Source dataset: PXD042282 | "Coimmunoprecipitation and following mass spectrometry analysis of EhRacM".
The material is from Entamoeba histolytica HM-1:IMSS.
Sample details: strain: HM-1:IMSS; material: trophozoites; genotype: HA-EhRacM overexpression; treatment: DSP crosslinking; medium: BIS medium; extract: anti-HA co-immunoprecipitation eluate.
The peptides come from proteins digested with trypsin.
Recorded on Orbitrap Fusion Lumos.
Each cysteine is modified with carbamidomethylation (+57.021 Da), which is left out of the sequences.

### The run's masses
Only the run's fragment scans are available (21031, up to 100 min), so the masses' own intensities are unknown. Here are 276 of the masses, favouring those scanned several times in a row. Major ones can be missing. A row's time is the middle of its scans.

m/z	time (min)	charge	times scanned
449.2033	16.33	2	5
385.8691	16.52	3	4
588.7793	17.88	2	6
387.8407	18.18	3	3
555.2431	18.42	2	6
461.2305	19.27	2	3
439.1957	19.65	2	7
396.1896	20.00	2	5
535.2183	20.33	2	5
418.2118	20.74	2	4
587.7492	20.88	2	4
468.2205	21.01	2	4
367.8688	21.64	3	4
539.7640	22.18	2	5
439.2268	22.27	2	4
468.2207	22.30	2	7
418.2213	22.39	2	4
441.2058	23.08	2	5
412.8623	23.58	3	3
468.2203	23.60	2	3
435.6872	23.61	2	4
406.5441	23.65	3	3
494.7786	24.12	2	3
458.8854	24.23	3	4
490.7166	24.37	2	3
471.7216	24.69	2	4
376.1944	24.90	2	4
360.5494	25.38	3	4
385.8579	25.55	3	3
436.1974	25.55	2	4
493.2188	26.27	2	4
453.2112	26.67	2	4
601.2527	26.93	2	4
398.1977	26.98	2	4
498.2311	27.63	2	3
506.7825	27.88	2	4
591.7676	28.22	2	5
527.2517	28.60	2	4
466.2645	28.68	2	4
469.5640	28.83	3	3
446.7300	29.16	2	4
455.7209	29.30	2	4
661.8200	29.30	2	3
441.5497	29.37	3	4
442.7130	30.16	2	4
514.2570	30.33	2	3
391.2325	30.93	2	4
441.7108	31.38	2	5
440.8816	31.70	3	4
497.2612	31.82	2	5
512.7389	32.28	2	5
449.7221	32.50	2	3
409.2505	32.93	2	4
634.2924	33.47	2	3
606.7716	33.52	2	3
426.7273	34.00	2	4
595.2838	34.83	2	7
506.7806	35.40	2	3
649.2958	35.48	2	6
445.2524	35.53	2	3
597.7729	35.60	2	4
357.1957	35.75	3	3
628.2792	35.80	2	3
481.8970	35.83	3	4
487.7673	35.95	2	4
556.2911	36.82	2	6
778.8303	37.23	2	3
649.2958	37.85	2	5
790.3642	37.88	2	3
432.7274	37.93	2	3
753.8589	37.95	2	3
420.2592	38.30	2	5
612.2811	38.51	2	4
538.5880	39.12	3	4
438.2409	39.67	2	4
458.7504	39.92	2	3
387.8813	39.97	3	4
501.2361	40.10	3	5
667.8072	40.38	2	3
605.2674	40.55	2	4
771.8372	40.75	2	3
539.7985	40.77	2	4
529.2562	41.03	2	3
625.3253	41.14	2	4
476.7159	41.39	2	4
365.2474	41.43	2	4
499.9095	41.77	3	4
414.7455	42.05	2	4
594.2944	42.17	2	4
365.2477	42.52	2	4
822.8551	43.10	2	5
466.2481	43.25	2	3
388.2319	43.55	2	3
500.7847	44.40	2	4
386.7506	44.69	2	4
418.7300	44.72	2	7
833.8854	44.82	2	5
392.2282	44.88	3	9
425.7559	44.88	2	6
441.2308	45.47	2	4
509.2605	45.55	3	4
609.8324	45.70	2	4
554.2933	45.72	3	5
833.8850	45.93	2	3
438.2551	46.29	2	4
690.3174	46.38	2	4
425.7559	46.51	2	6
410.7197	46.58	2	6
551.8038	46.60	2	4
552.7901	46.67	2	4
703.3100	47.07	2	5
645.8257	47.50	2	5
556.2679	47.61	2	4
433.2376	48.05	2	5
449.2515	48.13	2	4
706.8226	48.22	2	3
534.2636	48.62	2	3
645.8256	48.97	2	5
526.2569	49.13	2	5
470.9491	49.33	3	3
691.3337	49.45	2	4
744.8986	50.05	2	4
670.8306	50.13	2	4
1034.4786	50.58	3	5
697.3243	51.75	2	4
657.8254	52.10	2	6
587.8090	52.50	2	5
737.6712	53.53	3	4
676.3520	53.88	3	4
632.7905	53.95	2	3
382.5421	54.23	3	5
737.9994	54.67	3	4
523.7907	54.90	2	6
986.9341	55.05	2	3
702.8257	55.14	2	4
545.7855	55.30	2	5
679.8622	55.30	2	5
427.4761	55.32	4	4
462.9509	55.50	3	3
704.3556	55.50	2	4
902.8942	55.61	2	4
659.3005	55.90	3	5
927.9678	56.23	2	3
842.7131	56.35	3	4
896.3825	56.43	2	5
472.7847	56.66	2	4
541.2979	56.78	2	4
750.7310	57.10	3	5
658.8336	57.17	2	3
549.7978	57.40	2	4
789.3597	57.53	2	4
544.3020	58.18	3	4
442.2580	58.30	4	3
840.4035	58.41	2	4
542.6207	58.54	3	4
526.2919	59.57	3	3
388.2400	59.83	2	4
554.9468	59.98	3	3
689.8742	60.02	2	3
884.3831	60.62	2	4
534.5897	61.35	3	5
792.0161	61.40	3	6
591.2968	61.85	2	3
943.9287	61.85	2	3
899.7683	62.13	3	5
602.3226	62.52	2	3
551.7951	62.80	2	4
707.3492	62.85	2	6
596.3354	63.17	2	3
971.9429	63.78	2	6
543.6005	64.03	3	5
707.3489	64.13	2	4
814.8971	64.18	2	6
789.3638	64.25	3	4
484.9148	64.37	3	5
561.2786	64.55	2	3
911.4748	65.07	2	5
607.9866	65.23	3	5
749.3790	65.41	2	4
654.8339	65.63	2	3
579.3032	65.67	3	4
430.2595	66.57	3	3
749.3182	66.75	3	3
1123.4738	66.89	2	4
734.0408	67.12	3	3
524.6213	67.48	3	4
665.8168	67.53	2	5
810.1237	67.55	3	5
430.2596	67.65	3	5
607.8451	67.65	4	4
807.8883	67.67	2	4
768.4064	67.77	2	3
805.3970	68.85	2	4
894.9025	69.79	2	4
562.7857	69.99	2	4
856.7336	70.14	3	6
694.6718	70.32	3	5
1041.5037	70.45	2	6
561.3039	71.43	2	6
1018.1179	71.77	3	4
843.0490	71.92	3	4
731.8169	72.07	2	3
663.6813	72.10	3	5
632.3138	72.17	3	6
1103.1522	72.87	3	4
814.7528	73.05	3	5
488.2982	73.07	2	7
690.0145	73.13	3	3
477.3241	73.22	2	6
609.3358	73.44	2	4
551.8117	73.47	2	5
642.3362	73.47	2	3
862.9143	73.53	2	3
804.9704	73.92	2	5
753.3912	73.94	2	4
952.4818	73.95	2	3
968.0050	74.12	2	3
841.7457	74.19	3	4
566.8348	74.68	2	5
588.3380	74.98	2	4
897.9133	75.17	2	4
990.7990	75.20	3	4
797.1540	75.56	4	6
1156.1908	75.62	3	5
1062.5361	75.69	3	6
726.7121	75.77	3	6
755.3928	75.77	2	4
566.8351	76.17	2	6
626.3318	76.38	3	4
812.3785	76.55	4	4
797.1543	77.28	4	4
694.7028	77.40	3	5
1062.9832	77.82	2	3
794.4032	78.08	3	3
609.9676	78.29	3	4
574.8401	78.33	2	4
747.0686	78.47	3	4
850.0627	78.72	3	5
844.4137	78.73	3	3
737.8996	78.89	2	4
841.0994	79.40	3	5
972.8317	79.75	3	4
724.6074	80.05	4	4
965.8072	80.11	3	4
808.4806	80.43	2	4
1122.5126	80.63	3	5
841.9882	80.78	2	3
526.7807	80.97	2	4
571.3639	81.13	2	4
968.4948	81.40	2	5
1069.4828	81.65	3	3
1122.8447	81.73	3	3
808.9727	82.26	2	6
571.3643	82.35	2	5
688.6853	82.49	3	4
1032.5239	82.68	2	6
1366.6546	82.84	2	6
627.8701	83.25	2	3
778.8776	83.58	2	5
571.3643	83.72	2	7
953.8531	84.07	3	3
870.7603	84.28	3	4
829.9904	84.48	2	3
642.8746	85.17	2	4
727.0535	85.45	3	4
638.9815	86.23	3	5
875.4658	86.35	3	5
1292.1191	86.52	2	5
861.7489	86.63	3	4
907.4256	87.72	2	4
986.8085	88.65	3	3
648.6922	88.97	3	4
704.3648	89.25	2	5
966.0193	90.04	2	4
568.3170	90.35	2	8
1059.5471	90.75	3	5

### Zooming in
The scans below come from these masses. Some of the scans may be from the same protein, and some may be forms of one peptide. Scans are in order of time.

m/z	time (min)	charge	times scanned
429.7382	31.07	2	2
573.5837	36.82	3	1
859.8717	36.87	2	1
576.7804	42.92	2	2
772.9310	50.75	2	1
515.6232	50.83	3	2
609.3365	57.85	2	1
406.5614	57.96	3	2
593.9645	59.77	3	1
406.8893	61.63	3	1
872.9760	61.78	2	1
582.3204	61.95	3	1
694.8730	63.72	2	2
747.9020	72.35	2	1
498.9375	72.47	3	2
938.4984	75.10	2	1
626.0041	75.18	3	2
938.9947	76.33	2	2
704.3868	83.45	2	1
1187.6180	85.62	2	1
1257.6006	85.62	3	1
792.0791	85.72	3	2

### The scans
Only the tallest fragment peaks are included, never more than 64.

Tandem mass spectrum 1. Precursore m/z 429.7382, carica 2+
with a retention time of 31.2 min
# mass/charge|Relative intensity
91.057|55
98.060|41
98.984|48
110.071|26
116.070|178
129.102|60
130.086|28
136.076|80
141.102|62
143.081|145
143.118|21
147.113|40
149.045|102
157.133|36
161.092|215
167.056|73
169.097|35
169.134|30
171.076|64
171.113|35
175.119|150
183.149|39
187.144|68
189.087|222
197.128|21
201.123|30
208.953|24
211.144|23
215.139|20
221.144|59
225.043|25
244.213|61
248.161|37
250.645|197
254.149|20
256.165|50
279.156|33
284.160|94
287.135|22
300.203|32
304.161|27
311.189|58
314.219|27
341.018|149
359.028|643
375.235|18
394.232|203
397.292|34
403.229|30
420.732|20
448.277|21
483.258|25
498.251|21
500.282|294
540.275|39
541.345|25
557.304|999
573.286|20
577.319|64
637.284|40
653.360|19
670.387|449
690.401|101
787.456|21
First choice: STIGPVER
Confidence in the match: 99%
Next best: none
Protein: Heat shock protein 70, putative (EHI_052860, C4M3S5)
Marked peaks: {"175.12": "y1", "304.16": "y2", "403.23": "y3", "500.28": "y4", "250.65": "y4++", "557.30": "y5", "279.16": "y5++", "670.39": "y6", "189.09": "b2", "287.14": "y2-NH3", "483.26": "y4-NH3", "540.28": "y5-NH3", "653.36": "y6-NH3", "171.08": "b2-H2O", "284.16": "b3-H2O", "161.09": "a2", "420.73": "parent-H2O++", "143.12": "int IG-CO", "169.13": "int PV-CO", "171.11": "int IG", "187.14": "int TI-CO", "197.13": "int PV", "215.14": "int TI", "254.15": "int GPV"}

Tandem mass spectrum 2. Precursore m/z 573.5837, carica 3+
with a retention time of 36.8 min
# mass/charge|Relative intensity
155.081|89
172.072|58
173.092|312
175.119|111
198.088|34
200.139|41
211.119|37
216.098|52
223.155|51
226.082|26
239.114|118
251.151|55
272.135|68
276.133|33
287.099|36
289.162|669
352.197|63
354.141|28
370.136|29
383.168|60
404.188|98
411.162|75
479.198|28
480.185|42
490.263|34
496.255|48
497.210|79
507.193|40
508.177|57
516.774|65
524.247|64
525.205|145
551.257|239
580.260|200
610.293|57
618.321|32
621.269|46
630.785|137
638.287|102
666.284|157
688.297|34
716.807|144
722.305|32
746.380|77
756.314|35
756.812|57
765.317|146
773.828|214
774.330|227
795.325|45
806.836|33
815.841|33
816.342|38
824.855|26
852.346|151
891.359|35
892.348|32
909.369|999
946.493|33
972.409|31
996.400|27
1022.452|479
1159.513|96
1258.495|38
First choice: ATNGDTHLGGEDFDNR
Confidence in the match: 99%
Next best: none
Protein: Heat shock protein 70, putative (EHI_052860, C4M3S5)
Marked peaks: {"175.12": "y1", "289.16": "y2", "404.19": "y3", "551.26": "y4", "276.13": "y4++", "666.28": "y5", "795.33": "y6", "852.35": "y7", "909.37": "y8", "1022.45": "y9", "1159.51": "y10", "580.26": "y10++", "630.79": "y11++", "688.30": "y12++", "716.81": "y13++", "773.83": "y14++", "173.09": "b2", "272.14": "y2-NH3", "891.36": "y8-H2O", "892.35": "y8-NH3", "765.32": "y14-NH3++", "815.84": "y15-NH3++", "155.08": "b2-H2O", "172.07": "int NG", "198.09": "int TN-H2O", "211.12": "int TH-CO", "216.10": "int TN", "223.16": "int HL-CO", "239.11": "int TH", "251.15": "int HL", "287.10": "int NGD", "352.20": "int THL", "354.14": "int DTH", "411.16": "int GDTH", "774.33": "y14++ isotope", "816.34": "y15-NH3++ isotope"}

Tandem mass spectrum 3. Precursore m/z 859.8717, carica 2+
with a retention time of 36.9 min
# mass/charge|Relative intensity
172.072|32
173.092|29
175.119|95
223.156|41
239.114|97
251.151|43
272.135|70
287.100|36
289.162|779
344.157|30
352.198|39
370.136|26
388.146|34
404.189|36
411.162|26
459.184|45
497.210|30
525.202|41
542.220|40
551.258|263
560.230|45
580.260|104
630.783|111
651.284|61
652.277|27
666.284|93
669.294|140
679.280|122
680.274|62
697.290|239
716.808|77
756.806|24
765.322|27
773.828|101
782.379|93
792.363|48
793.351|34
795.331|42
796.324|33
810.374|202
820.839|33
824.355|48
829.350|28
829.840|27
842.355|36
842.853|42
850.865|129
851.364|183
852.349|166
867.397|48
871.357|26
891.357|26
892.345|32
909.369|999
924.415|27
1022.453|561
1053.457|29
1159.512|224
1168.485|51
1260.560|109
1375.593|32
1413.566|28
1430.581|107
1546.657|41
The same neutral mass as scan 2, in a different charge state and at about the same time. Shared peaks include scan 2's y7, y8, y9, y10, y10++, y11++, y13++ and y14++.
First choice: ATNGDTHLGGEDFDNR
Confidence in the match: 99%
Next best: none
Protein: Heat shock protein 70, putative (EHI_052860, C4M3S5)
Marked peaks: {"175.12": "y1", "289.16": "y2", "404.19": "y3", "551.26": "y4", "666.28": "y5", "795.33": "y6", "852.35": "y7", "909.37": "y8", "1022.45": "y9", "1159.51": "y10", "580.26": "y10++", "1260.56": "y11", "630.78": "y11++", "1375.59": "y12", "716.81": "y13++", "1546.66": "y14", "773.83": "y14++", "824.36": "y15++", "173.09": "b2", "344.16": "b4", "459.18": "b5", "560.23": "b6", "697.29": "b7", "810.37": "b8", "867.40": "b9", "924.42": "b10", "1053.46": "b11", "1168.49": "b12", "1430.58": "b14", "272.14": "y2-NH3", "891.36": "y8-H2O", "892.35": "y8-NH3", "765.32": "y14-NH3++", "542.22": "b6-H2O", "679.28": "b7-H2O", "792.36": "b8-H2O", "793.35": "b8-NH3", "1413.57": "b14-NH3", "669.29": "a7", "782.38": "a8", "850.87": "parent-H2O++", "851.36": "parent-NH3++", "172.07": "int NG", "223.16": "int HL-CO", "239.11": "int TH", "251.15": "int HL", "287.10": "int NGD", "352.20": "int THL", "388.15": "int TNGD", "411.16": "int GDTH"}

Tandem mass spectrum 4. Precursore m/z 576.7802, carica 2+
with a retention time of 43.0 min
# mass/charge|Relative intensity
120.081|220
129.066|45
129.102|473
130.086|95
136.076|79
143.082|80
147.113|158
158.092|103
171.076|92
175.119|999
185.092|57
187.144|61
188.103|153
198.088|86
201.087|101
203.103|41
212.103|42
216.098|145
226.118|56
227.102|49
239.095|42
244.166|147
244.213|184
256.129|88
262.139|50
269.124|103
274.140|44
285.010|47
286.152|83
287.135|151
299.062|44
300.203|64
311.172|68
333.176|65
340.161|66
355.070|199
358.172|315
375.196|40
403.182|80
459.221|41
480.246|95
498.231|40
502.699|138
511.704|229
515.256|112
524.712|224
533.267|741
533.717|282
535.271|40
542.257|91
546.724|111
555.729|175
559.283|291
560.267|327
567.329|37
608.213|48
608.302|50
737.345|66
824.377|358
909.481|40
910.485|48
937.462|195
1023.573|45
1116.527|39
First choice: NTLSEQFADK
Confidence in the match: 99%
Next best: none
Protein: Heat shock protein 70, putative (EHI_052860, C4M3S5)
Marked peaks: {"147.11": "y1", "262.14": "y2", "333.18": "y3", "480.25": "y4", "608.30": "y5", "737.35": "y6", "824.38": "y7", "937.46": "y8", "216.10": "b2", "129.10": "y1-H2O", "130.09": "y1-NH3", "198.09": "b2-H2O", "311.17": "b3-H2O", "188.10": "a2", "120.08": "F immonium"}

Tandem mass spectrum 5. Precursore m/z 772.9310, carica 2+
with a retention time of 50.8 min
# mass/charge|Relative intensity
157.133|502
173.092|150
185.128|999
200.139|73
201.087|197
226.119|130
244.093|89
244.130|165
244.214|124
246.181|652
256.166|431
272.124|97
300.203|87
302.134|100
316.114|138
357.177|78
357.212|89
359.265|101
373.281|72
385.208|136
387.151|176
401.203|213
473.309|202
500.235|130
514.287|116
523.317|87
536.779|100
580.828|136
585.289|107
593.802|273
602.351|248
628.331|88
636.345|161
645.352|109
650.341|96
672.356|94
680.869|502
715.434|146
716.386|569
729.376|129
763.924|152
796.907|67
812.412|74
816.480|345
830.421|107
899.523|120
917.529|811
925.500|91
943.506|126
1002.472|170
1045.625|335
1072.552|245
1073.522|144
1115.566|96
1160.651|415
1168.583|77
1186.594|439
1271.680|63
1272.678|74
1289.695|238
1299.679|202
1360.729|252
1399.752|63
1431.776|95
First choice: IAAEDKTTIENIVK
Confidence in the match: 99%
Next best: none
Protein: Heat shock protein 70, putative (EHI_052860, C4M3S5)
Marked peaks: {"246.18": "y2", "359.27": "y3", "473.31": "y4", "602.35": "y5", "715.43": "y6", "816.48": "y7", "917.53": "y8", "1045.63": "y9", "523.32": "y9++", "1160.65": "y10", "580.83": "y10++", "1289.70": "y11", "645.35": "y11++", "1360.73": "y12", "680.87": "y12++", "1431.78": "y13", "716.39": "y13++", "185.13": "b2", "256.17": "b3", "385.21": "b4", "500.24": "b5", "628.33": "b6", "729.38": "b7", "830.42": "b8", "943.51": "b9", "1072.55": "b10", "536.78": "b10++", "1186.59": "b11", "593.80": "b11++", "1299.68": "b12", "650.34": "b12++", "899.52": "y8-H2O", "1271.68": "y11-H2O", "1272.68": "y11-NH3", "636.35": "y11-H2O++", "672.36": "y12-NH3++", "812.41": "b8-H2O", "925.50": "b9-H2O", "1168.58": "b11-H2O", "585.29": "b11-NH3++", "157.13": "a2", "357.21": "a4", "763.92": "parent-H2O++", "173.09": "int AE-CO", "201.09": "int AE", "244.09": "int EN", "244.13": "int DK", "272.12": "int AAE", "316.11": "int AED", "357.18": "int IEN", "387.15": "int AAED"}

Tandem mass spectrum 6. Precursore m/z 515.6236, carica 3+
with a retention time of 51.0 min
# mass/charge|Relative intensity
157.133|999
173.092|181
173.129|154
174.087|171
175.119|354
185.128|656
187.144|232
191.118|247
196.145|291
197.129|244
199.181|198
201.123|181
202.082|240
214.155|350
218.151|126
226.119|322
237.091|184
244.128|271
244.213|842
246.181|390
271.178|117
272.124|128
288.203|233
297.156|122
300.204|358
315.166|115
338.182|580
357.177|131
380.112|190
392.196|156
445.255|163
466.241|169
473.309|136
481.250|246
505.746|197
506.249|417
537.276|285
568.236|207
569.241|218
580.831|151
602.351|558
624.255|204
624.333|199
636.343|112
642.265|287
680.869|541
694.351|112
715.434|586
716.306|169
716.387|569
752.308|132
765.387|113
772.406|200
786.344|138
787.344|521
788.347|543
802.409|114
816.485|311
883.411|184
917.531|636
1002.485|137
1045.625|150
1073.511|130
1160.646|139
Same neutral mass as scan 5, at another charge and at about the same time. The peaks in common include that scan's y6, y7, y8, y9, y10, y10++, y12++ and y13++.
First choice: IAAEDKTTIENIVK
Confidence in the match: 99%
Next best: none
Protein: Heat shock protein 70, putative (EHI_052860, C4M3S5)
Marked peaks: {"246.18": "y2", "473.31": "y4", "602.35": "y5", "715.43": "y6", "816.49": "y7", "917.53": "y8", "1045.63": "y9", "1160.65": "y10", "580.83": "y10++", "680.87": "y12++", "716.39": "y13++", "185.13": "b2", "636.34": "y11-H2O++", "157.13": "a2", "272.12": "int AAE", "357.18": "int IEN"}

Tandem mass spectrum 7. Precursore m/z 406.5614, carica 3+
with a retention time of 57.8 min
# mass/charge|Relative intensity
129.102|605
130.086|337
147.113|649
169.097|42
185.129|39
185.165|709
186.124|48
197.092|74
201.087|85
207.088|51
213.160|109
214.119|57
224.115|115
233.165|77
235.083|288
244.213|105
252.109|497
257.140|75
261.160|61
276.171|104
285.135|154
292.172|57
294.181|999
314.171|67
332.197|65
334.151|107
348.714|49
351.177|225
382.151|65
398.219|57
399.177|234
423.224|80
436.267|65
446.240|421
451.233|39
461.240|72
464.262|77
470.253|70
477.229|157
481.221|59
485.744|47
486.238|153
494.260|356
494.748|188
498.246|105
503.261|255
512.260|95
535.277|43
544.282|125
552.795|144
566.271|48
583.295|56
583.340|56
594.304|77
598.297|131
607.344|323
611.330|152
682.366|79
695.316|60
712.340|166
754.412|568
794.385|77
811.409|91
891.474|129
First choice: LVNHFIAEFK
Confidence in the match: 99%
Next best: none
Protein: Heat shock protein 70, putative (EHI_052860, C4M3S5)
Marked peaks: {"147.11": "y1", "294.18": "y2", "423.22": "y3", "494.26": "y4", "607.34": "y5", "754.41": "y6", "891.47": "y7", "446.24": "y7++", "503.26": "y8++", "552.80": "y9++", "213.16": "b2", "464.26": "b4", "611.33": "b5", "129.10": "y1-H2O", "130.09": "y1-NH3", "276.17": "y2-H2O", "494.75": "y8-NH3++", "544.28": "y9-NH3++", "594.30": "b5-NH3", "185.17": "a2", "436.27": "a4", "185.13": "int IA", "186.12": "int VN-CO", "201.09": "int AE", "214.12": "int VN", "224.12": "int NH-CO", "233.17": "int FI-CO", "252.11": "int NH", "257.14": "int HF-CO", "261.16": "int FI", "285.14": "int HF", "314.17": "int IAE", "332.20": "int FIA", "351.18": "int VNH", "398.22": "int HFI", "399.18": "int NHF", "461.24": "int FIAE", "498.25": "int VNHF", "512.26": "int NHFI"}

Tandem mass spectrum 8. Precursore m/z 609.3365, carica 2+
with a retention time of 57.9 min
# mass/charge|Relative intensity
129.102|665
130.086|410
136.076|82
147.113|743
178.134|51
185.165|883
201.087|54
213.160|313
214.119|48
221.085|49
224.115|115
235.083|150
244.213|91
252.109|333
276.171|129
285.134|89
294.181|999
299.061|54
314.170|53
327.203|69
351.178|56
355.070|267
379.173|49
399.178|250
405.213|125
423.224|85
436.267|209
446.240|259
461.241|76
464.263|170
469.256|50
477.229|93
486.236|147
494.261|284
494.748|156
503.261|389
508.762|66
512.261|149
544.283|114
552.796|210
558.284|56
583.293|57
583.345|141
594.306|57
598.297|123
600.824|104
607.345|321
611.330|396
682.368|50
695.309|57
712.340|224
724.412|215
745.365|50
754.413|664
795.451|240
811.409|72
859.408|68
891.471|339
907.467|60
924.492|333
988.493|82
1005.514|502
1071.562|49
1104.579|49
The same neutral mass as scan 7, in a different charge state and at about the same time. Recurring here: scan 7's y3, y4, y5, y6, y7, y7++, y8++ and y9++.
First choice: LVNHFIAEFK
Confidence in the match: 99%
Next best: none
Protein: Heat shock protein 70, putative (EHI_052860, C4M3S5)
Marked peaks: {"147.11": "y1", "294.18": "y2", "423.22": "y3", "494.26": "y4", "607.35": "y5", "754.41": "y6", "891.47": "y7", "446.24": "y7++", "1005.51": "y8", "503.26": "y8++", "1104.58": "y9", "552.80": "y9++", "213.16": "b2", "327.20": "b3", "464.26": "b4", "611.33": "b5", "724.41": "b6", "795.45": "b7", "924.49": "b8", "1071.56": "b9", "129.10": "y1-H2O", "130.09": "y1-NH3", "276.17": "y2-H2O", "405.21": "y3-H2O", "988.49": "y8-NH3", "494.75": "y8-NH3++", "544.28": "y9-NH3++", "594.31": "b5-NH3", "907.47": "b8-NH3", "185.17": "a2", "436.27": "a4", "600.82": "parent-NH3++", "201.09": "int AE", "214.12": "int VN", "224.12": "int NH-CO", "252.11": "int NH", "285.13": "int HF", "314.17": "int IAE", "351.18": "int VNH", "399.18": "int NHF", "461.24": "int FIAE", "469.26": "int HFIA", "512.26": "int NHFI"}

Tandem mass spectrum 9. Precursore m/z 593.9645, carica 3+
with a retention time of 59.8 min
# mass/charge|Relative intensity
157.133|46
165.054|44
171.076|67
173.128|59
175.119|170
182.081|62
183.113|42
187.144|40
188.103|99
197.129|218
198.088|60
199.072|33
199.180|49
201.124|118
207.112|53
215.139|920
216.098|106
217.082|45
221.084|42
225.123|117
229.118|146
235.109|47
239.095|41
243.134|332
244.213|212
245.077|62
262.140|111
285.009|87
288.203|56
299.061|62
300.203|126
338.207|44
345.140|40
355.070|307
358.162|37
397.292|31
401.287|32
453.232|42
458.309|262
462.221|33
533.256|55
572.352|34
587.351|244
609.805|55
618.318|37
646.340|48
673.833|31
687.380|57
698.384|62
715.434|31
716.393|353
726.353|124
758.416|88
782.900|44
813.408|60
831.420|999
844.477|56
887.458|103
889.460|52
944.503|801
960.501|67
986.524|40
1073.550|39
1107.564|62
Relative to scan 4, the neutral mass is about 627.33 Da heavier. Shared peaks include that scan's b2 and y2. Moved by the same mass: scan 4's y3 to 960.50 (y9 here), y4 to 1107.56 (y10 here).
First choice: NTLSEQFADKIAAEDK
Confidence in the match: 90%
Next best: none
Protein: Heat shock protein 70, putative (EHI_052860, C4M3S5)
Marked peaks: {"262.14": "y2", "462.22": "y4", "533.26": "y5", "646.34": "y6", "889.46": "y8", "960.50": "y9", "1107.56": "y10", "618.32": "y11++", "726.35": "y13++", "782.90": "y14++", "216.10": "b2", "609.81": "y11-NH3++", "673.83": "y12-H2O++", "198.09": "b2-H2O", "199.07": "b2-NH3", "188.10": "a2"}
Another precursor seems to contribute: EIIDEEGLIR, charge 2, m/z 593.82; its peaks: y1 175.12, b2 243.13, y2 288.20, y3 401.29, y4 458.31, y5 587.35, y6 716.39, y7 831.42, y8 944.50

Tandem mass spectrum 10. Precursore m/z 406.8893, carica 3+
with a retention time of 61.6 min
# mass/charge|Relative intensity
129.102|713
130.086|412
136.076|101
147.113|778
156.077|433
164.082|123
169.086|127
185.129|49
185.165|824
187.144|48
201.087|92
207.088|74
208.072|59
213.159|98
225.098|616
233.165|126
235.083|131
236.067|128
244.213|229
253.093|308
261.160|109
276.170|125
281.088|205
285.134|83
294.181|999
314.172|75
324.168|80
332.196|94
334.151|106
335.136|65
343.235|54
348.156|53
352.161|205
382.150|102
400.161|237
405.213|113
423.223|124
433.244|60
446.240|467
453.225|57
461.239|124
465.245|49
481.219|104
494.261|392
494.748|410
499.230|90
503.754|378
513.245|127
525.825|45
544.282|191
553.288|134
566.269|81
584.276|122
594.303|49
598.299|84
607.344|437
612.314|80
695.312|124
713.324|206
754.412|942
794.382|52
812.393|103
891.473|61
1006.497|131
Relative to scan 7, the neutral mass is about 0.98 Da heavier. The peaks in common include that scan's y1, y2, y3, y4, y5, y6, y7 and y7++. Shifted by that mass, divided by the ion's charge: scan 7's b4 to 465.25, b5 to 612.31, y8++ to 503.75, y9++ to 553.29.
First choice: LVN[+0.9840]HFIAEFK
Confidence in the match: 99%
Next best: none
Protein: Heat shock protein 70, putative (EHI_052860, C4M3S5)
Marked peaks: {"147.11": "y1", "294.18": "y2", "423.22": "y3", "494.26": "y4", "607.34": "y5", "754.41": "y6", "891.47": "y7", "446.24": "y7++", "1006.50": "y8", "503.75": "y8++", "553.29": "y9++", "213.16": "b2", "465.25": "b4", "612.31": "b5", "129.10": "y1-H2O", "130.09": "y1-NH3", "276.17": "y2-H2O", "405.21": "y3-H2O", "494.75": "y8-H2O++", "544.28": "y9-H2O++", "594.30": "b5-H2O", "185.17": "a2", "185.13": "int IA", "201.09": "int AE", "225.10": "int N[+0.9840]H-CO", "233.17": "int FI-CO", "253.09": "int N[+0.9840]H", "261.16": "int FI", "285.13": "int HF", "314.17": "int IAE", "332.20": "int FIA", "348.16": "int AEF", "352.16": "int VN[+0.9840]H", "400.16": "int N[+0.9840]HF", "461.24": "int FIAE", "499.23": "int VN[+0.9840]HF", "513.25": "int N[+0.9840]HFI"}

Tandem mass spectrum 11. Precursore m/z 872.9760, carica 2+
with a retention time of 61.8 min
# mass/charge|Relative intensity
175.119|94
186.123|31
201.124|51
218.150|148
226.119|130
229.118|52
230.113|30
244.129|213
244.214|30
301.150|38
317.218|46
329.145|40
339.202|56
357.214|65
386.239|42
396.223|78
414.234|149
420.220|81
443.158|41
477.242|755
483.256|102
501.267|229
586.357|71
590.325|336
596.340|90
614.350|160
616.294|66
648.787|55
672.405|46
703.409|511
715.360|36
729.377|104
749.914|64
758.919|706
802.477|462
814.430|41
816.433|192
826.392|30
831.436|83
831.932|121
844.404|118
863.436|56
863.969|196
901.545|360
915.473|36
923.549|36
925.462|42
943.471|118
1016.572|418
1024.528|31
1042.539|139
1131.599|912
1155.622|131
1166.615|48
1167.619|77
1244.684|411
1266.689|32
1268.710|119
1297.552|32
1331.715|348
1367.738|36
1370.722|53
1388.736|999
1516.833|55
First choice: LDKGSIDDVVLIGGSTR
Confidence in the match: 99%
Next best: none
Protein: Heat shock protein 70, putative (EHI_052860, C4M3S5)
Marked peaks: {"175.12": "y1", "420.22": "y4", "477.24": "y5", "590.33": "y6", "703.41": "y7", "802.48": "y8", "901.55": "y9", "1016.57": "y10", "1131.60": "y11", "1244.68": "y12", "1331.72": "y13", "1388.74": "y14", "1516.83": "y15", "758.92": "y15++", "816.43": "y16++", "229.12": "b2", "357.21": "b3", "414.23": "b4", "501.27": "b5", "614.35": "b6", "729.38": "b7", "844.40": "b8", "943.47": "b9", "1042.54": "b10", "1155.62": "b11", "1268.71": "b12", "1370.72": "y14-H2O", "749.91": "y15-H2O++", "339.20": "b3-H2O", "396.22": "b4-H2O", "483.26": "b5-H2O", "596.34": "b6-H2O", "826.39": "b8-H2O", "925.46": "b9-H2O", "1024.53": "b10-H2O", "201.12": "a2", "386.24": "a4", "586.36": "a6", "915.47": "a9", "863.97": "parent-H2O++", "186.12": "int KG", "244.13": "int DK", "301.15": "int DKG"}

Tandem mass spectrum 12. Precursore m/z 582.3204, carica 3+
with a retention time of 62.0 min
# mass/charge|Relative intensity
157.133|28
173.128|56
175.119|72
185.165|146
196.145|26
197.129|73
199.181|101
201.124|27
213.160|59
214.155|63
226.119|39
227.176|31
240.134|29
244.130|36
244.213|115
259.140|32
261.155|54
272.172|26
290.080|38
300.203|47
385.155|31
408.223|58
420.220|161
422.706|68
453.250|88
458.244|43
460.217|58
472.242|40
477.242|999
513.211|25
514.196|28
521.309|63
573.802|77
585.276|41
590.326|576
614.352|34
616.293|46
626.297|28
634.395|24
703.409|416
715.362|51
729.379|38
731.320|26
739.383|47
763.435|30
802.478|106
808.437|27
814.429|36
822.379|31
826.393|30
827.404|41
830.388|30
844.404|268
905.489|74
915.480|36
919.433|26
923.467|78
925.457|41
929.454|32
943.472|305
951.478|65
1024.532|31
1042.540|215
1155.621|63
Same neutral mass as scan 11, at another charge and at about the same time. Recurring here: that scan's b10, b11, y1, y4, y5, y6, y7 and y8.
First choice: LDKGSIDDVVLIGGSTR
Confidence in the match: 99%
Next best: none
Protein: Heat shock protein 70, putative (EHI_052860, C4M3S5)
Marked peaks: {"175.12": "y1", "420.22": "y4", "477.24": "y5", "590.33": "y6", "703.41": "y7", "802.48": "y8", "614.35": "b6", "729.38": "b7", "844.40": "b8", "422.71": "b8++", "943.47": "b9", "472.24": "b9++", "1042.54": "b10", "1155.62": "b11", "259.14": "y2-NH3", "460.22": "y5-NH3", "826.39": "b8-H2O", "925.46": "b9-H2O", "1024.53": "b10-H2O", "201.12": "a2", "915.48": "a9", "185.17": "int VL-CO", "199.18": "int LI-CO", "213.16": "int VL", "227.18": "int LI", "244.13": "int DK"}

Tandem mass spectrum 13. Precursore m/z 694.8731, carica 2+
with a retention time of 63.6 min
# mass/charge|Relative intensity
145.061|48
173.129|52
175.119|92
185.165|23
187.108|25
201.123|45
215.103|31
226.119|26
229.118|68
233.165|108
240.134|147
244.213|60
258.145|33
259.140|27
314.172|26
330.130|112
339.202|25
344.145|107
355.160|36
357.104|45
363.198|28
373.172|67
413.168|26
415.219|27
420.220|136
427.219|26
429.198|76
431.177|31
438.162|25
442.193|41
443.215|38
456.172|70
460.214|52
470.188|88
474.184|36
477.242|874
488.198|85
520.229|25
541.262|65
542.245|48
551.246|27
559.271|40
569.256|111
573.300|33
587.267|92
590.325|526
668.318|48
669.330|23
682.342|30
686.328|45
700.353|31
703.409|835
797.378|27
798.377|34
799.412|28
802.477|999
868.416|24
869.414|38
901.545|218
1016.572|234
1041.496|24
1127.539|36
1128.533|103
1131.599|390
Against scan 11, the neutral mass is about 356.21 Da lighter. Recurring here: scan 11's y4, y5, y6, y7, y8, y9, y10 and y11. Shifted by that mass: scan 11's b5 to 145.06 (b2 here), b6 to 258.15 (b3 here), b7 to 373.17 (b4 here), b8 to 488.20 (b5 here), b9 to 587.27 (b6 here).
First choice: GSIDDVVLIGGSTR
Confidence in the match: 99%
Next best: none
Protein: Heat shock protein 70, putative (EHI_052860, C4M3S5)
Marked peaks: {"175.12": "y1", "363.20": "y3", "420.22": "y4", "477.24": "y5", "590.33": "y6", "703.41": "y7", "802.48": "y8", "901.55": "y9", "1016.57": "y10", "1131.60": "y11", "145.06": "b2", "258.15": "b3", "373.17": "b4", "488.20": "b5", "587.27": "b6", "799.41": "b8", "259.14": "y2-NH3", "460.21": "y5-NH3", "573.30": "y6-NH3", "240.13": "b3-H2O", "355.16": "b4-H2O", "470.19": "b5-H2O", "569.26": "b6-H2O", "668.32": "b7-H2O", "559.27": "a6", "173.13": "int SI-CO", "187.11": "int DV-CO", "201.12": "int SI", "215.10": "int DV", "229.12": "int ID", "314.17": "int DVV", "330.13": "int DDV", "344.15": "int IDD", "429.20": "int DDVV", "431.18": "int SIDD", "443.22": "int IDDV"}

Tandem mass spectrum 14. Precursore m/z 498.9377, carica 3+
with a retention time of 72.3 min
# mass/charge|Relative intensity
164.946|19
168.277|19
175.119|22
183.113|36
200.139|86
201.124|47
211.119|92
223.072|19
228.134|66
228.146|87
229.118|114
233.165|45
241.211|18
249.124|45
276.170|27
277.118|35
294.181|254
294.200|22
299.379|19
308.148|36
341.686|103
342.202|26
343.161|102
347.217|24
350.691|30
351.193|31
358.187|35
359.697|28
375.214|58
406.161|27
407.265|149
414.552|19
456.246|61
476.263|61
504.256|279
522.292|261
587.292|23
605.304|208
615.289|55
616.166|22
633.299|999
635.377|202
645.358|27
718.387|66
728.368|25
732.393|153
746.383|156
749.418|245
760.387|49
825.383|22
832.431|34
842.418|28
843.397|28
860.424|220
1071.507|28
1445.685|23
First choice: ARFEEINIDLFK
Confidence in the match: 50%
Next best: ARFEELNIDLFK 50%
The sequence fits with Ile and with Leu.
Protein: Heat shock protein 70, putative (EHI_052860, C4M3S5)
Marked peaks for the leading candidate: {"294.18": "y2", "407.27": "y3", "522.29": "y4", "635.38": "y5", "749.42": "y6", "228.15": "b2", "375.21": "b3", "504.26": "b4", "633.30": "b5", "746.38": "b6", "860.42": "b7", "276.17": "y2-H2O", "732.39": "y6-NH3", "211.12": "b2-NH3", "358.19": "b3-NH3", "615.29": "b5-H2O", "308.15": "b5-H2O++", "728.37": "b6-H2O", "842.42": "b7-H2O", "843.40": "b7-NH3", "1071.51": "b9-NH3", "347.22": "a3", "476.26": "a4", "605.30": "a5", "718.39": "a6", "832.43": "a7", "200.14": "int IN-CO", "201.12": "int ID-CO", "228.13": "int IN", "229.12": "int ID", "249.12": "int FE-CO", "277.12": "int FE", "342.20": "int IDL", "343.16": "int NID", "406.16": "int FEE", "456.25": "int INID"}

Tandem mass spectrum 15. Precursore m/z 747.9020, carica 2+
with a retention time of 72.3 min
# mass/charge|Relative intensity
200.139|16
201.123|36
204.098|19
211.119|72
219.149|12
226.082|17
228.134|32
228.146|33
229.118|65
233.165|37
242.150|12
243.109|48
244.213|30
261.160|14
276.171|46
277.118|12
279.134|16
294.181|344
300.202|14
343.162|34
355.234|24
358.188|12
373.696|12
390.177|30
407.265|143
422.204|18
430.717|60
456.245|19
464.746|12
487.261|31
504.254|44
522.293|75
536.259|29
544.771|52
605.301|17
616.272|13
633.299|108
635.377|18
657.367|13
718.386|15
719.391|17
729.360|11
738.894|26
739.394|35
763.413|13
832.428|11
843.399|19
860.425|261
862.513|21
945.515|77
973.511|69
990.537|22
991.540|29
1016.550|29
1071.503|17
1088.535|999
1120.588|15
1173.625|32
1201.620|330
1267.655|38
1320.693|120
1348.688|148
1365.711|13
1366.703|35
First choice: ARFEEINIDLFK
Confidence in the match: 50%
Next best: ARFEELNIDLFK 50%
The sequence fits with Ile and with Leu.
Protein: Heat shock protein 70, putative (EHI_052860, C4M3S5)
Marked peaks for the leading candidate: {"294.18": "y2", "407.27": "y3", "522.29": "y4", "635.38": "y5", "991.54": "y8", "1120.59": "y9", "1267.66": "y10", "228.15": "b2", "504.25": "b4", "633.30": "b5", "373.70": "b6++", "860.43": "b7", "430.72": "b7++", "973.51": "b8", "487.26": "b8++", "1088.54": "b9", "544.77": "b9++", "1201.62": "b10", "1348.69": "b11", "276.17": "y2-H2O", "211.12": "b2-NH3", "358.19": "b3-NH3", "616.27": "b5-NH3", "729.36": "b6-NH3", "843.40": "b7-NH3", "422.20": "b7-NH3++", "1071.50": "b9-NH3", "536.26": "b9-NH3++", "605.30": "a5", "832.43": "a7", "945.52": "a8", "1173.63": "a10", "1320.69": "a11", "738.89": "parent-H2O++", "739.39": "parent-NH3++", "200.14": "int IN-CO", "201.12": "int ID-CO", "228.13": "int IN", "229.12": "int ID", "233.17": "int LF-CO", "261.16": "int LF", "277.12": "int FE", "343.16": "int NID", "456.25": "int INID"}

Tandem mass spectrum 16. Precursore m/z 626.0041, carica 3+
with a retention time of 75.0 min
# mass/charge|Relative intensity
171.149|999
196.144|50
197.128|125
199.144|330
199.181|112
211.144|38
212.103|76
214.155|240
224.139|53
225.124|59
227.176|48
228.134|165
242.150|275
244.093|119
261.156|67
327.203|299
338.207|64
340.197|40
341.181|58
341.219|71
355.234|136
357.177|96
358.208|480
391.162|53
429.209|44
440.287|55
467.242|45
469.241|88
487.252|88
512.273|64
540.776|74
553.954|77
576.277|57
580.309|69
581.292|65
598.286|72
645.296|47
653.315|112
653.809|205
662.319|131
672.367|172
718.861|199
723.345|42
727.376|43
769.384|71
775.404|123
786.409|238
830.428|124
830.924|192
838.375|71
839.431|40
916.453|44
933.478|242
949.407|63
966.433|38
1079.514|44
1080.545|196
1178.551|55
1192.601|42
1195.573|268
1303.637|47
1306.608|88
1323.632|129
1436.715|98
First choice: VVQLLQDFFNGKEPNK
Confidence in the match: 99%
Next best: none
Protein: Heat shock protein 70, putative (EHI_052860, C4M3S5)
Marked peaks: {"261.16": "y2", "358.21": "y3", "487.25": "y4", "672.37": "y6", "786.41": "y7", "933.48": "y8", "467.24": "y8++", "1080.55": "y9", "540.78": "y9++", "1195.57": "y10", "598.29": "y10++", "1323.63": "y11", "662.32": "y11++", "1436.72": "y12", "718.86": "y12++", "775.40": "y13++", "839.43": "y14++", "199.14": "b2", "327.20": "b3", "440.29": "b4", "340.20": "y3-H2O", "341.18": "y3-NH3", "469.24": "y4-H2O", "769.38": "y7-NH3", "916.45": "y8-NH3", "1178.55": "y10-NH3", "1306.61": "y11-NH3", "653.32": "y11-H2O++", "653.81": "y11-NH3++", "830.43": "y14-H2O++", "830.92": "y14-NH3++", "171.15": "a2", "199.18": "int LL-CO", "212.10": "int PN", "214.16": "int QL-CO", "227.18": "int LL", "228.13": "int VQ", "242.15": "int QL", "244.09": "int QD", "341.22": "int VQL", "355.23": "int QLL", "357.18": "int LQD", "391.16": "int QDF", "429.21": "int NGKE"}

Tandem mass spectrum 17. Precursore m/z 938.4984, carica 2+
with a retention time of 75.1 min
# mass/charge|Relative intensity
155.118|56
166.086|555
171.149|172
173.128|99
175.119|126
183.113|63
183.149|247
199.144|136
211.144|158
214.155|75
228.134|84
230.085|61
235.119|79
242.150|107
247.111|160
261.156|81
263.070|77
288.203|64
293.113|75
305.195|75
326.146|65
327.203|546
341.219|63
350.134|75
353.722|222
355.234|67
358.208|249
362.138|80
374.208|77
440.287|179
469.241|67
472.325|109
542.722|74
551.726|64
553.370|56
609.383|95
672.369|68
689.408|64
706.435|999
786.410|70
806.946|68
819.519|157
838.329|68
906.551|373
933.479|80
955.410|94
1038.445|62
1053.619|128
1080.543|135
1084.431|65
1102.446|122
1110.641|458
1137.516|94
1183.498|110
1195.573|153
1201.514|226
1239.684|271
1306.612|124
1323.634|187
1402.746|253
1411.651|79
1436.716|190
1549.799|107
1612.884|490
Same neutral mass as scan 16, in a different charge state and at about the same time. The peaks in common include that scan's y3, y6, y7, y8, y9, y10, y11 and y12.
First choice: VVQLLQDFFNGKEPNK
Confidence in the match: 99%
Next best: none
Protein: Heat shock protein 70, putative (EHI_052860, C4M3S5)
Marked peaks: {"261.16": "y2", "358.21": "y3", "672.37": "y6", "786.41": "y7", "933.48": "y8", "1080.54": "y9", "1195.57": "y10", "1323.63": "y11", "1436.72": "y12", "1549.80": "y13", "199.14": "b2", "327.20": "b3", "440.29": "b4", "553.37": "b5", "469.24": "y4-H2O", "1306.61": "y11-NH3", "171.15": "a2", "341.22": "int VQL", "355.23": "int QLL"}

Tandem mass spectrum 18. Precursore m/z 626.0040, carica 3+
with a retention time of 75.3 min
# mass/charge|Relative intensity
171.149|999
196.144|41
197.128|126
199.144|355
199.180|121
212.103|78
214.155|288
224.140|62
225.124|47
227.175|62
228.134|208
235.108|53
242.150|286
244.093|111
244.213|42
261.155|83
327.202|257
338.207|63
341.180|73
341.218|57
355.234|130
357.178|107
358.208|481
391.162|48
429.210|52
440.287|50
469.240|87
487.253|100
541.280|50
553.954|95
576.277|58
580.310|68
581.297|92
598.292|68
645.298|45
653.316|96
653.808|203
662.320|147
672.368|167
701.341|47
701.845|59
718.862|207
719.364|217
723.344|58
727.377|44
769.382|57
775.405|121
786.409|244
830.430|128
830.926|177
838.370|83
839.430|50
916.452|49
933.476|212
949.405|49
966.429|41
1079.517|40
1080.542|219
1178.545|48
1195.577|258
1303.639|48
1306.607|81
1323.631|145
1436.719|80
The same precursor as scan 16 and at about the same time. The peaks in common include scan 16's y10, y10++, y11, y11++, y12, y12++, y13++ and y14++.
First choice: VVQLLQDFFNGKEPNK
Confidence in the match: 99%
Next best: none
Protein: Heat shock protein 70, putative (EHI_052860, C4M3S5)
Marked peaks: {"261.16": "y2", "358.21": "y3", "487.25": "y4", "672.37": "y6", "786.41": "y7", "933.48": "y8", "1080.54": "y9", "1195.58": "y10", "598.29": "y10++", "1323.63": "y11", "662.32": "y11++", "1436.72": "y12", "718.86": "y12++", "775.41": "y13++", "839.43": "y14++", "199.14": "b2", "327.20": "b3", "440.29": "b4", "341.18": "y3-NH3", "469.24": "y4-H2O", "769.38": "y7-NH3", "916.45": "y8-NH3", "1178.55": "y10-NH3", "1306.61": "y11-NH3", "653.32": "y11-H2O++", "653.81": "y11-NH3++", "830.43": "y14-H2O++", "830.93": "y14-NH3++", "171.15": "a2", "199.18": "int LL-CO", "212.10": "int PN", "214.16": "int QL-CO", "227.18": "int LL", "228.13": "int VQ", "242.15": "int QL", "244.09": "int QD", "341.22": "int VQL", "355.23": "int QLL", "357.18": "int LQD", "391.16": "int QDF", "429.21": "int NGKE", "719.36": "y12++ isotope"}

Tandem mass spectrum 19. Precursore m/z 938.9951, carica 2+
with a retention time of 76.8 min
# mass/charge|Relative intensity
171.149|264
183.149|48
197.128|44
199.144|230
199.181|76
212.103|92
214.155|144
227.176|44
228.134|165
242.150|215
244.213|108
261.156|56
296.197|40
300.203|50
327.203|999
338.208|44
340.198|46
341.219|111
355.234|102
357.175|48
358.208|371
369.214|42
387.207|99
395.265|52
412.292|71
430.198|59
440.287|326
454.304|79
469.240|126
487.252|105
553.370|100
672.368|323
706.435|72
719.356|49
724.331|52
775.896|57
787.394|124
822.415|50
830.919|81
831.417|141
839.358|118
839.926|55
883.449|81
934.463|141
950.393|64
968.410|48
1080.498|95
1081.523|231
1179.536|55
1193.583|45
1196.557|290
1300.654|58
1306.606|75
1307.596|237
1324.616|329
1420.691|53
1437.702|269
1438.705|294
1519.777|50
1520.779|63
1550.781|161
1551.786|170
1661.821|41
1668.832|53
Against scan 16, this peptide measures about 0.99 Da heavier. Recurring here: that scan's b2, b3, b4, y2, y3, y4 and y6. Moved by the same mass: that scan's y7 to 787.39, y8 to 934.46, y9 to 1081.52, y10 to 1196.56, y11 to 1324.62.
First choice: VVQLLQDFFN[+0.9840]GKEPNK
Confidence in the match: 99%
Next best: none
Protein: Heat shock protein 70, putative (EHI_052860, C4M3S5)
Marked peaks: {"261.16": "y2", "358.21": "y3", "487.25": "y4", "672.37": "y6", "787.39": "y7", "934.46": "y8", "1081.52": "y9", "1196.56": "y10", "1324.62": "y11", "1437.70": "y12", "719.36": "y12++", "1550.78": "y13", "775.90": "y13++", "839.93": "y14++", "199.14": "b2", "327.20": "b3", "440.29": "b4", "553.37": "b5", "1519.78": "b13", "340.20": "y3-H2O", "469.24": "y4-H2O", "1179.54": "y10-NH3", "1306.61": "y11-H2O", "1307.60": "y11-NH3", "1661.82": "y14-NH3", "830.92": "y14-H2O++", "831.42": "y14-NH3++", "171.15": "a2", "412.29": "a4", "199.18": "int LL-CO", "212.10": "int PN", "214.16": "int QL-CO", "227.18": "int LL", "228.13": "int VQ", "242.15": "int QL", "341.22": "int VQL", "355.23": "int QLL", "357.18": "int LQD", "454.30": "int VQLL", "1438.71": "y12 isotope", "1520.78": "b13 isotope", "1551.79": "y13 isotope"}

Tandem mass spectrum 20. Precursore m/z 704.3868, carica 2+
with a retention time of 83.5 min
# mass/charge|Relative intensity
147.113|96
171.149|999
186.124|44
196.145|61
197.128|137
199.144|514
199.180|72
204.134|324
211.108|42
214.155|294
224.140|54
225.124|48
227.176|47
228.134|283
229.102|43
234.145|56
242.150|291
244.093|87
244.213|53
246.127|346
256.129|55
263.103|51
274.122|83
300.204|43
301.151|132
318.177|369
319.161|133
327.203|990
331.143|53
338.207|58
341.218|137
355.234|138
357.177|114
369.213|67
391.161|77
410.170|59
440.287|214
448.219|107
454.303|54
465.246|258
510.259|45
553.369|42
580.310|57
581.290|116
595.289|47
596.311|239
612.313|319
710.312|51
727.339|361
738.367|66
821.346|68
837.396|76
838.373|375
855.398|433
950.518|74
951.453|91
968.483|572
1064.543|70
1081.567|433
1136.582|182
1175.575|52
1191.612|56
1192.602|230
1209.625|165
Relative to scan 17, this peptide measures about 468.22 Da lighter. Recurring here: that scan's b2, b3, b4 and b5. Moved by the same mass: scan 17's y8 to 465.25 (y4 here), y9 to 612.31 (y5 here), y10 to 727.34 (y6 here), y11 to 855.40 (y7 here), y12 to 968.48 (y8 here).
First choice: VVQLLQDFFNGK
Confidence in the match: 99%
Next best: none
Protein: Heat shock protein 70, putative (EHI_052860, C4M3S5)
Marked peaks: {"147.11": "y1", "204.13": "y2", "318.18": "y3", "465.25": "y4", "612.31": "y5", "727.34": "y6", "855.40": "y7", "968.48": "y8", "1081.57": "y9", "1209.63": "y10", "199.14": "b2", "327.20": "b3", "440.29": "b4", "553.37": "b5", "186.12": "y2-H2O", "301.15": "y3-NH3", "448.22": "y4-NH3", "595.29": "y5-NH3", "710.31": "y6-NH3", "837.40": "y7-H2O", "838.37": "y7-NH3", "951.45": "y8-NH3", "1064.54": "y9-NH3", "1191.61": "y10-H2O", "1192.60": "y10-NH3", "596.31": "y10-H2O++", "171.15": "a2", "199.18": "int LL-CO", "214.16": "int QL-CO", "227.18": "int LL", "228.13": "int VQ", "242.15": "int QL", "244.09": "int QD", "263.10": "int DF", "341.22": "int VQL", "355.23": "int QLL", "357.18": "int LQD", "391.16": "int QDF", "410.17": "int DFF", "454.30": "int VQLL"}
Another precursor seems to contribute: CLGELVDLFESK, charge 2, m/z 705.35; its peaks: y2 234.15, b2 274.12, b3 331.14, y4 510.26, y6 738.37, y8 950.52, y10 1136.58

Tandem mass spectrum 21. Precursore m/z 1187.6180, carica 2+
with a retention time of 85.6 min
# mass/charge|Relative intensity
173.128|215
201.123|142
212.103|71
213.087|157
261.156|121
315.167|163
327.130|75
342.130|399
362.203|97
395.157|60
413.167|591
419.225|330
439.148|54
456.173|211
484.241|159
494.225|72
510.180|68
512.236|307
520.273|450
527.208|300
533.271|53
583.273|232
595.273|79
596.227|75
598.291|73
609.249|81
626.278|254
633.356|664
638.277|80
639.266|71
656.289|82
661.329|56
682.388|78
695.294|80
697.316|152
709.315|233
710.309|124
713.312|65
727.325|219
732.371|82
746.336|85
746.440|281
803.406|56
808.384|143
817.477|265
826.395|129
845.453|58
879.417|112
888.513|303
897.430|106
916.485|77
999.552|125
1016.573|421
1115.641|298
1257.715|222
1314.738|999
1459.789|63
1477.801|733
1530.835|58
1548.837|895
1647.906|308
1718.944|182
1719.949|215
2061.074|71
First choice: SINPDEAVAYGAAVQAAILTGTGGK
Confidence in the match: 99%
Next best: none
Protein: Heat shock protein 70, putative (EHI_052860, C4M3S5)
Marked peaks: {"261.16": "y3", "362.20": "y4", "419.23": "y5", "520.27": "y6", "633.36": "y7", "746.44": "y8", "817.48": "y9", "888.51": "y10", "1016.57": "y11", "1115.64": "y12", "1257.72": "y14", "1314.74": "y15", "1477.80": "y16", "1548.84": "y17", "1647.91": "y18", "1718.94": "y19", "201.12": "b2", "315.17": "b3", "656.29": "b6", "727.33": "b7", "826.40": "b8", "897.43": "b9", "999.55": "y11-NH3", "1459.79": "y16-H2O", "1530.84": "y17-H2O", "638.28": "b6-H2O", "639.27": "b6-NH3", "709.32": "b7-H2O", "808.38": "b8-H2O", "879.42": "b9-H2O", "173.13": "a2", "212.10": "int NP", "213.09": "int PD", "327.13": "int NPD", "342.13": "int PDE", "413.17": "int PDEA", "456.17": "int NPDE", "512.24": "int PDEAV", "583.27": "int PDEAVA", "1719.95": "y19 isotope"}

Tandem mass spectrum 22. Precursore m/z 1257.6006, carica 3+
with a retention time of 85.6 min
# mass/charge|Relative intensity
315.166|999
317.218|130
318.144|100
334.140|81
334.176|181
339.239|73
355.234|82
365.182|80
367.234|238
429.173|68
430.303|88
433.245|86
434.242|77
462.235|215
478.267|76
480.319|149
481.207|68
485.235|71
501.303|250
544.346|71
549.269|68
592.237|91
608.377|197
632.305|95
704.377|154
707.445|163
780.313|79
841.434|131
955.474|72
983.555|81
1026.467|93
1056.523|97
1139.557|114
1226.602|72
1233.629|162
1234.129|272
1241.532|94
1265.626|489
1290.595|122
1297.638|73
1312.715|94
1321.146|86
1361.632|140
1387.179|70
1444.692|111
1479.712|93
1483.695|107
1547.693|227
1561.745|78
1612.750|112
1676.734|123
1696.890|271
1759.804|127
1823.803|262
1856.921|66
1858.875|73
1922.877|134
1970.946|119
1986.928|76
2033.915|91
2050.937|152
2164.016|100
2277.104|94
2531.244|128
First choice: SQVFSTYADNQPGVLIQVFEGEASM[+15.9949]TNHCNLLGK
Confidence in the match: 99%
Next best: none
Protein: Heat shock protein 70, putative (EHI_052860, C4M3S5)
Marked peaks: {"317.22": "y3", "430.30": "y4", "544.35": "y5", "704.38": "y6", "841.43": "y7", "955.47": "y8", "1056.52": "y9", "1290.60": "y11", "1361.63": "y12", "1547.69": "y14", "1676.73": "y15", "1823.80": "y16", "1922.88": "y17", "2050.94": "y18", "2164.02": "y19", "2277.10": "y20", "1265.63": "y23++", "1479.71": "y27++", "315.17": "b3", "462.24": "b4", "549.27": "b5", "1139.56": "y10-CH4SO", "1226.60": "y11-CH4SO", "1297.64": "y12-CH4SO", "1483.70": "y14-CH4SO", "1612.75": "y15-CH4SO", "1759.80": "y16-CH4SO", "1858.88": "y17-CH4SO", "1986.93": "y18-CH4SO", "2033.92": "y18-NH3", "1233.63": "y23-CH4SO++", "1321.15": "y24-NH3++", "632.31": "b6-H2O", "434.24": "a4", "334.14": "int FEG", "334.18": "int VFS", "355.23": "int LIQ", "367.23": "int PGVL", "429.17": "int ADNQ", "480.32": "int PGVLI", "608.38": "int PGVLIQ", "1234.13": "y23-CH4SO++ isotope"}

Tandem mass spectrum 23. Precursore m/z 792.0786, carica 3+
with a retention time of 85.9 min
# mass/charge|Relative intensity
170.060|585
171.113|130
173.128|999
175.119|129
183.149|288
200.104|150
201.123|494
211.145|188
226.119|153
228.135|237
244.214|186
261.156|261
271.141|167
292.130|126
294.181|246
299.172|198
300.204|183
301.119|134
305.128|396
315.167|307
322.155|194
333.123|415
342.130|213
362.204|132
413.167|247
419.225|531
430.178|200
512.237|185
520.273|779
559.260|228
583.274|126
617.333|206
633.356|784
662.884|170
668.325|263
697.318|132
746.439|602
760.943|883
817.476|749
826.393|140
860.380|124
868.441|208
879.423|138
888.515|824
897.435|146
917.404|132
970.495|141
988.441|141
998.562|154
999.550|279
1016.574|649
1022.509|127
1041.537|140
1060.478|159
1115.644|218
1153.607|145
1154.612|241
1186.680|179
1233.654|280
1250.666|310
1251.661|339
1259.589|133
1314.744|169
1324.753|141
The same neutral mass as scan 21, in a different charge state and at about the same time. Shared peaks include scan 21's y6, y7, y8, y9, y10, y11, y12 and y15.
First choice: SINPDEAVAYGAAVQAAILTGTGGK
Confidence in the match: 99%
Next best: none
Protein: Heat shock protein 70, putative (EHI_052860, C4M3S5)
Marked peaks: {"261.16": "y3", "362.20": "y4", "419.23": "y5", "520.27": "y6", "633.36": "y7", "746.44": "y8", "817.48": "y9", "888.52": "y10", "1016.57": "y11", "1115.64": "y12", "1186.68": "y13", "1314.74": "y15", "201.12": "b2", "315.17": "b3", "826.39": "b8", "897.44": "b9", "1259.59": "b13", "998.56": "y11-H2O", "999.55": "y11-NH3", "879.42": "b9-H2O", "173.13": "a2", "171.11": "int AV", "200.10": "int QA", "228.14": "int IN", "271.14": "int QAA", "292.13": "int AYG", "299.17": "int AVQ", "342.13": "int PDE", "413.17": "int PDEA", "512.24": "int PDEAV", "583.27": "int PDEAVA"}

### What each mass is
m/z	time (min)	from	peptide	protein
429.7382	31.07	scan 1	STIGPVER	Heat shock protein 70, putative (C4M3S5)
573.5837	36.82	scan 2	ATNGDTHLGGEDFDNR	Heat shock protein 70, putative (C4M3S5)
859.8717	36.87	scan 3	ATNGDTHLGGEDFDNR	Heat shock protein 70, putative (C4M3S5)
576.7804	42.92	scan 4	NTLSEQFADK	Heat shock protein 70, putative (C4M3S5)
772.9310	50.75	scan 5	IAAEDKTTIENIVK	Heat shock protein 70, putative (C4M3S5)
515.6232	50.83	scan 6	IAAEDKTTIENIVK	Heat shock protein 70, putative (C4M3S5)
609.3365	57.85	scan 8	LVNHFIAEFK	Heat shock protein 70, putative (C4M3S5)
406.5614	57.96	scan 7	LVNHFIAEFK	Heat shock protein 70, putative (C4M3S5)
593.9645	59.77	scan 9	NTLSEQFADKIAAEDK	Heat shock protein 70, putative (C4M3S5)
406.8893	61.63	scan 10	LVN[+0.9840]HFIAEFK	Heat shock protein 70, putative (C4M3S5)
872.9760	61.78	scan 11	LDKGSIDDVVLIGGSTR	Heat shock protein 70, putative (C4M3S5)
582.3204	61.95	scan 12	LDKGSIDDVVLIGGSTR	Heat shock protein 70, putative (C4M3S5)
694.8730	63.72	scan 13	GSIDDVVLIGGSTR	Heat shock protein 70, putative (C4M3S5)
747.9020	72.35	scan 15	ARFEEINIDLFK (I or L uncertain)	Heat shock protein 70, putative (C4M3S5)
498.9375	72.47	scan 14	ARFEEINIDLFK (I or L uncertain)	Heat shock protein 70, putative (C4M3S5)
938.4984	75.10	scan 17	VVQLLQDFFNGKEPNK	Heat shock protein 70, putative (C4M3S5)
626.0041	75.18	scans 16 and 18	VVQLLQDFFNGKEPNK	Heat shock protein 70, putative (C4M3S5)
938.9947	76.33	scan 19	VVQLLQDFFN[+0.9840]GKEPNK	Heat shock protein 70, putative (C4M3S5)
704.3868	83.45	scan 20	VVQLLQDFFNGK	Heat shock protein 70, putative (C4M3S5)
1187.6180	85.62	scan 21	SINPDEAVAYGAAVQAAILTGTGGK	Heat shock protein 70, putative (C4M3S5)
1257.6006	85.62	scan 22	SQVFSTYADNQPGVLIQVFEGEASM[+15.9949]TNHCNLLGK	Heat shock protein 70, putative (C4M3S5)
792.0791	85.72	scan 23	SINPDEAVAYGAAVQAAILTGTGGK	Heat shock protein 70, putative (C4M3S5)

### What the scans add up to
- Scans 1, 2, 3, 4, 5, 6, 7, 8, 9, 10, 11, 12, 13, 14, 15, 16, 17, 18, 19, 20, 21, 22 and 23: 13 peptides of Heat shock protein 70, putative (EHI_052860, C4M3S5). These scans cover residues 224-249, 303-322, 329-345, 349-389, 428-461 and 554-577 of its 656 residues.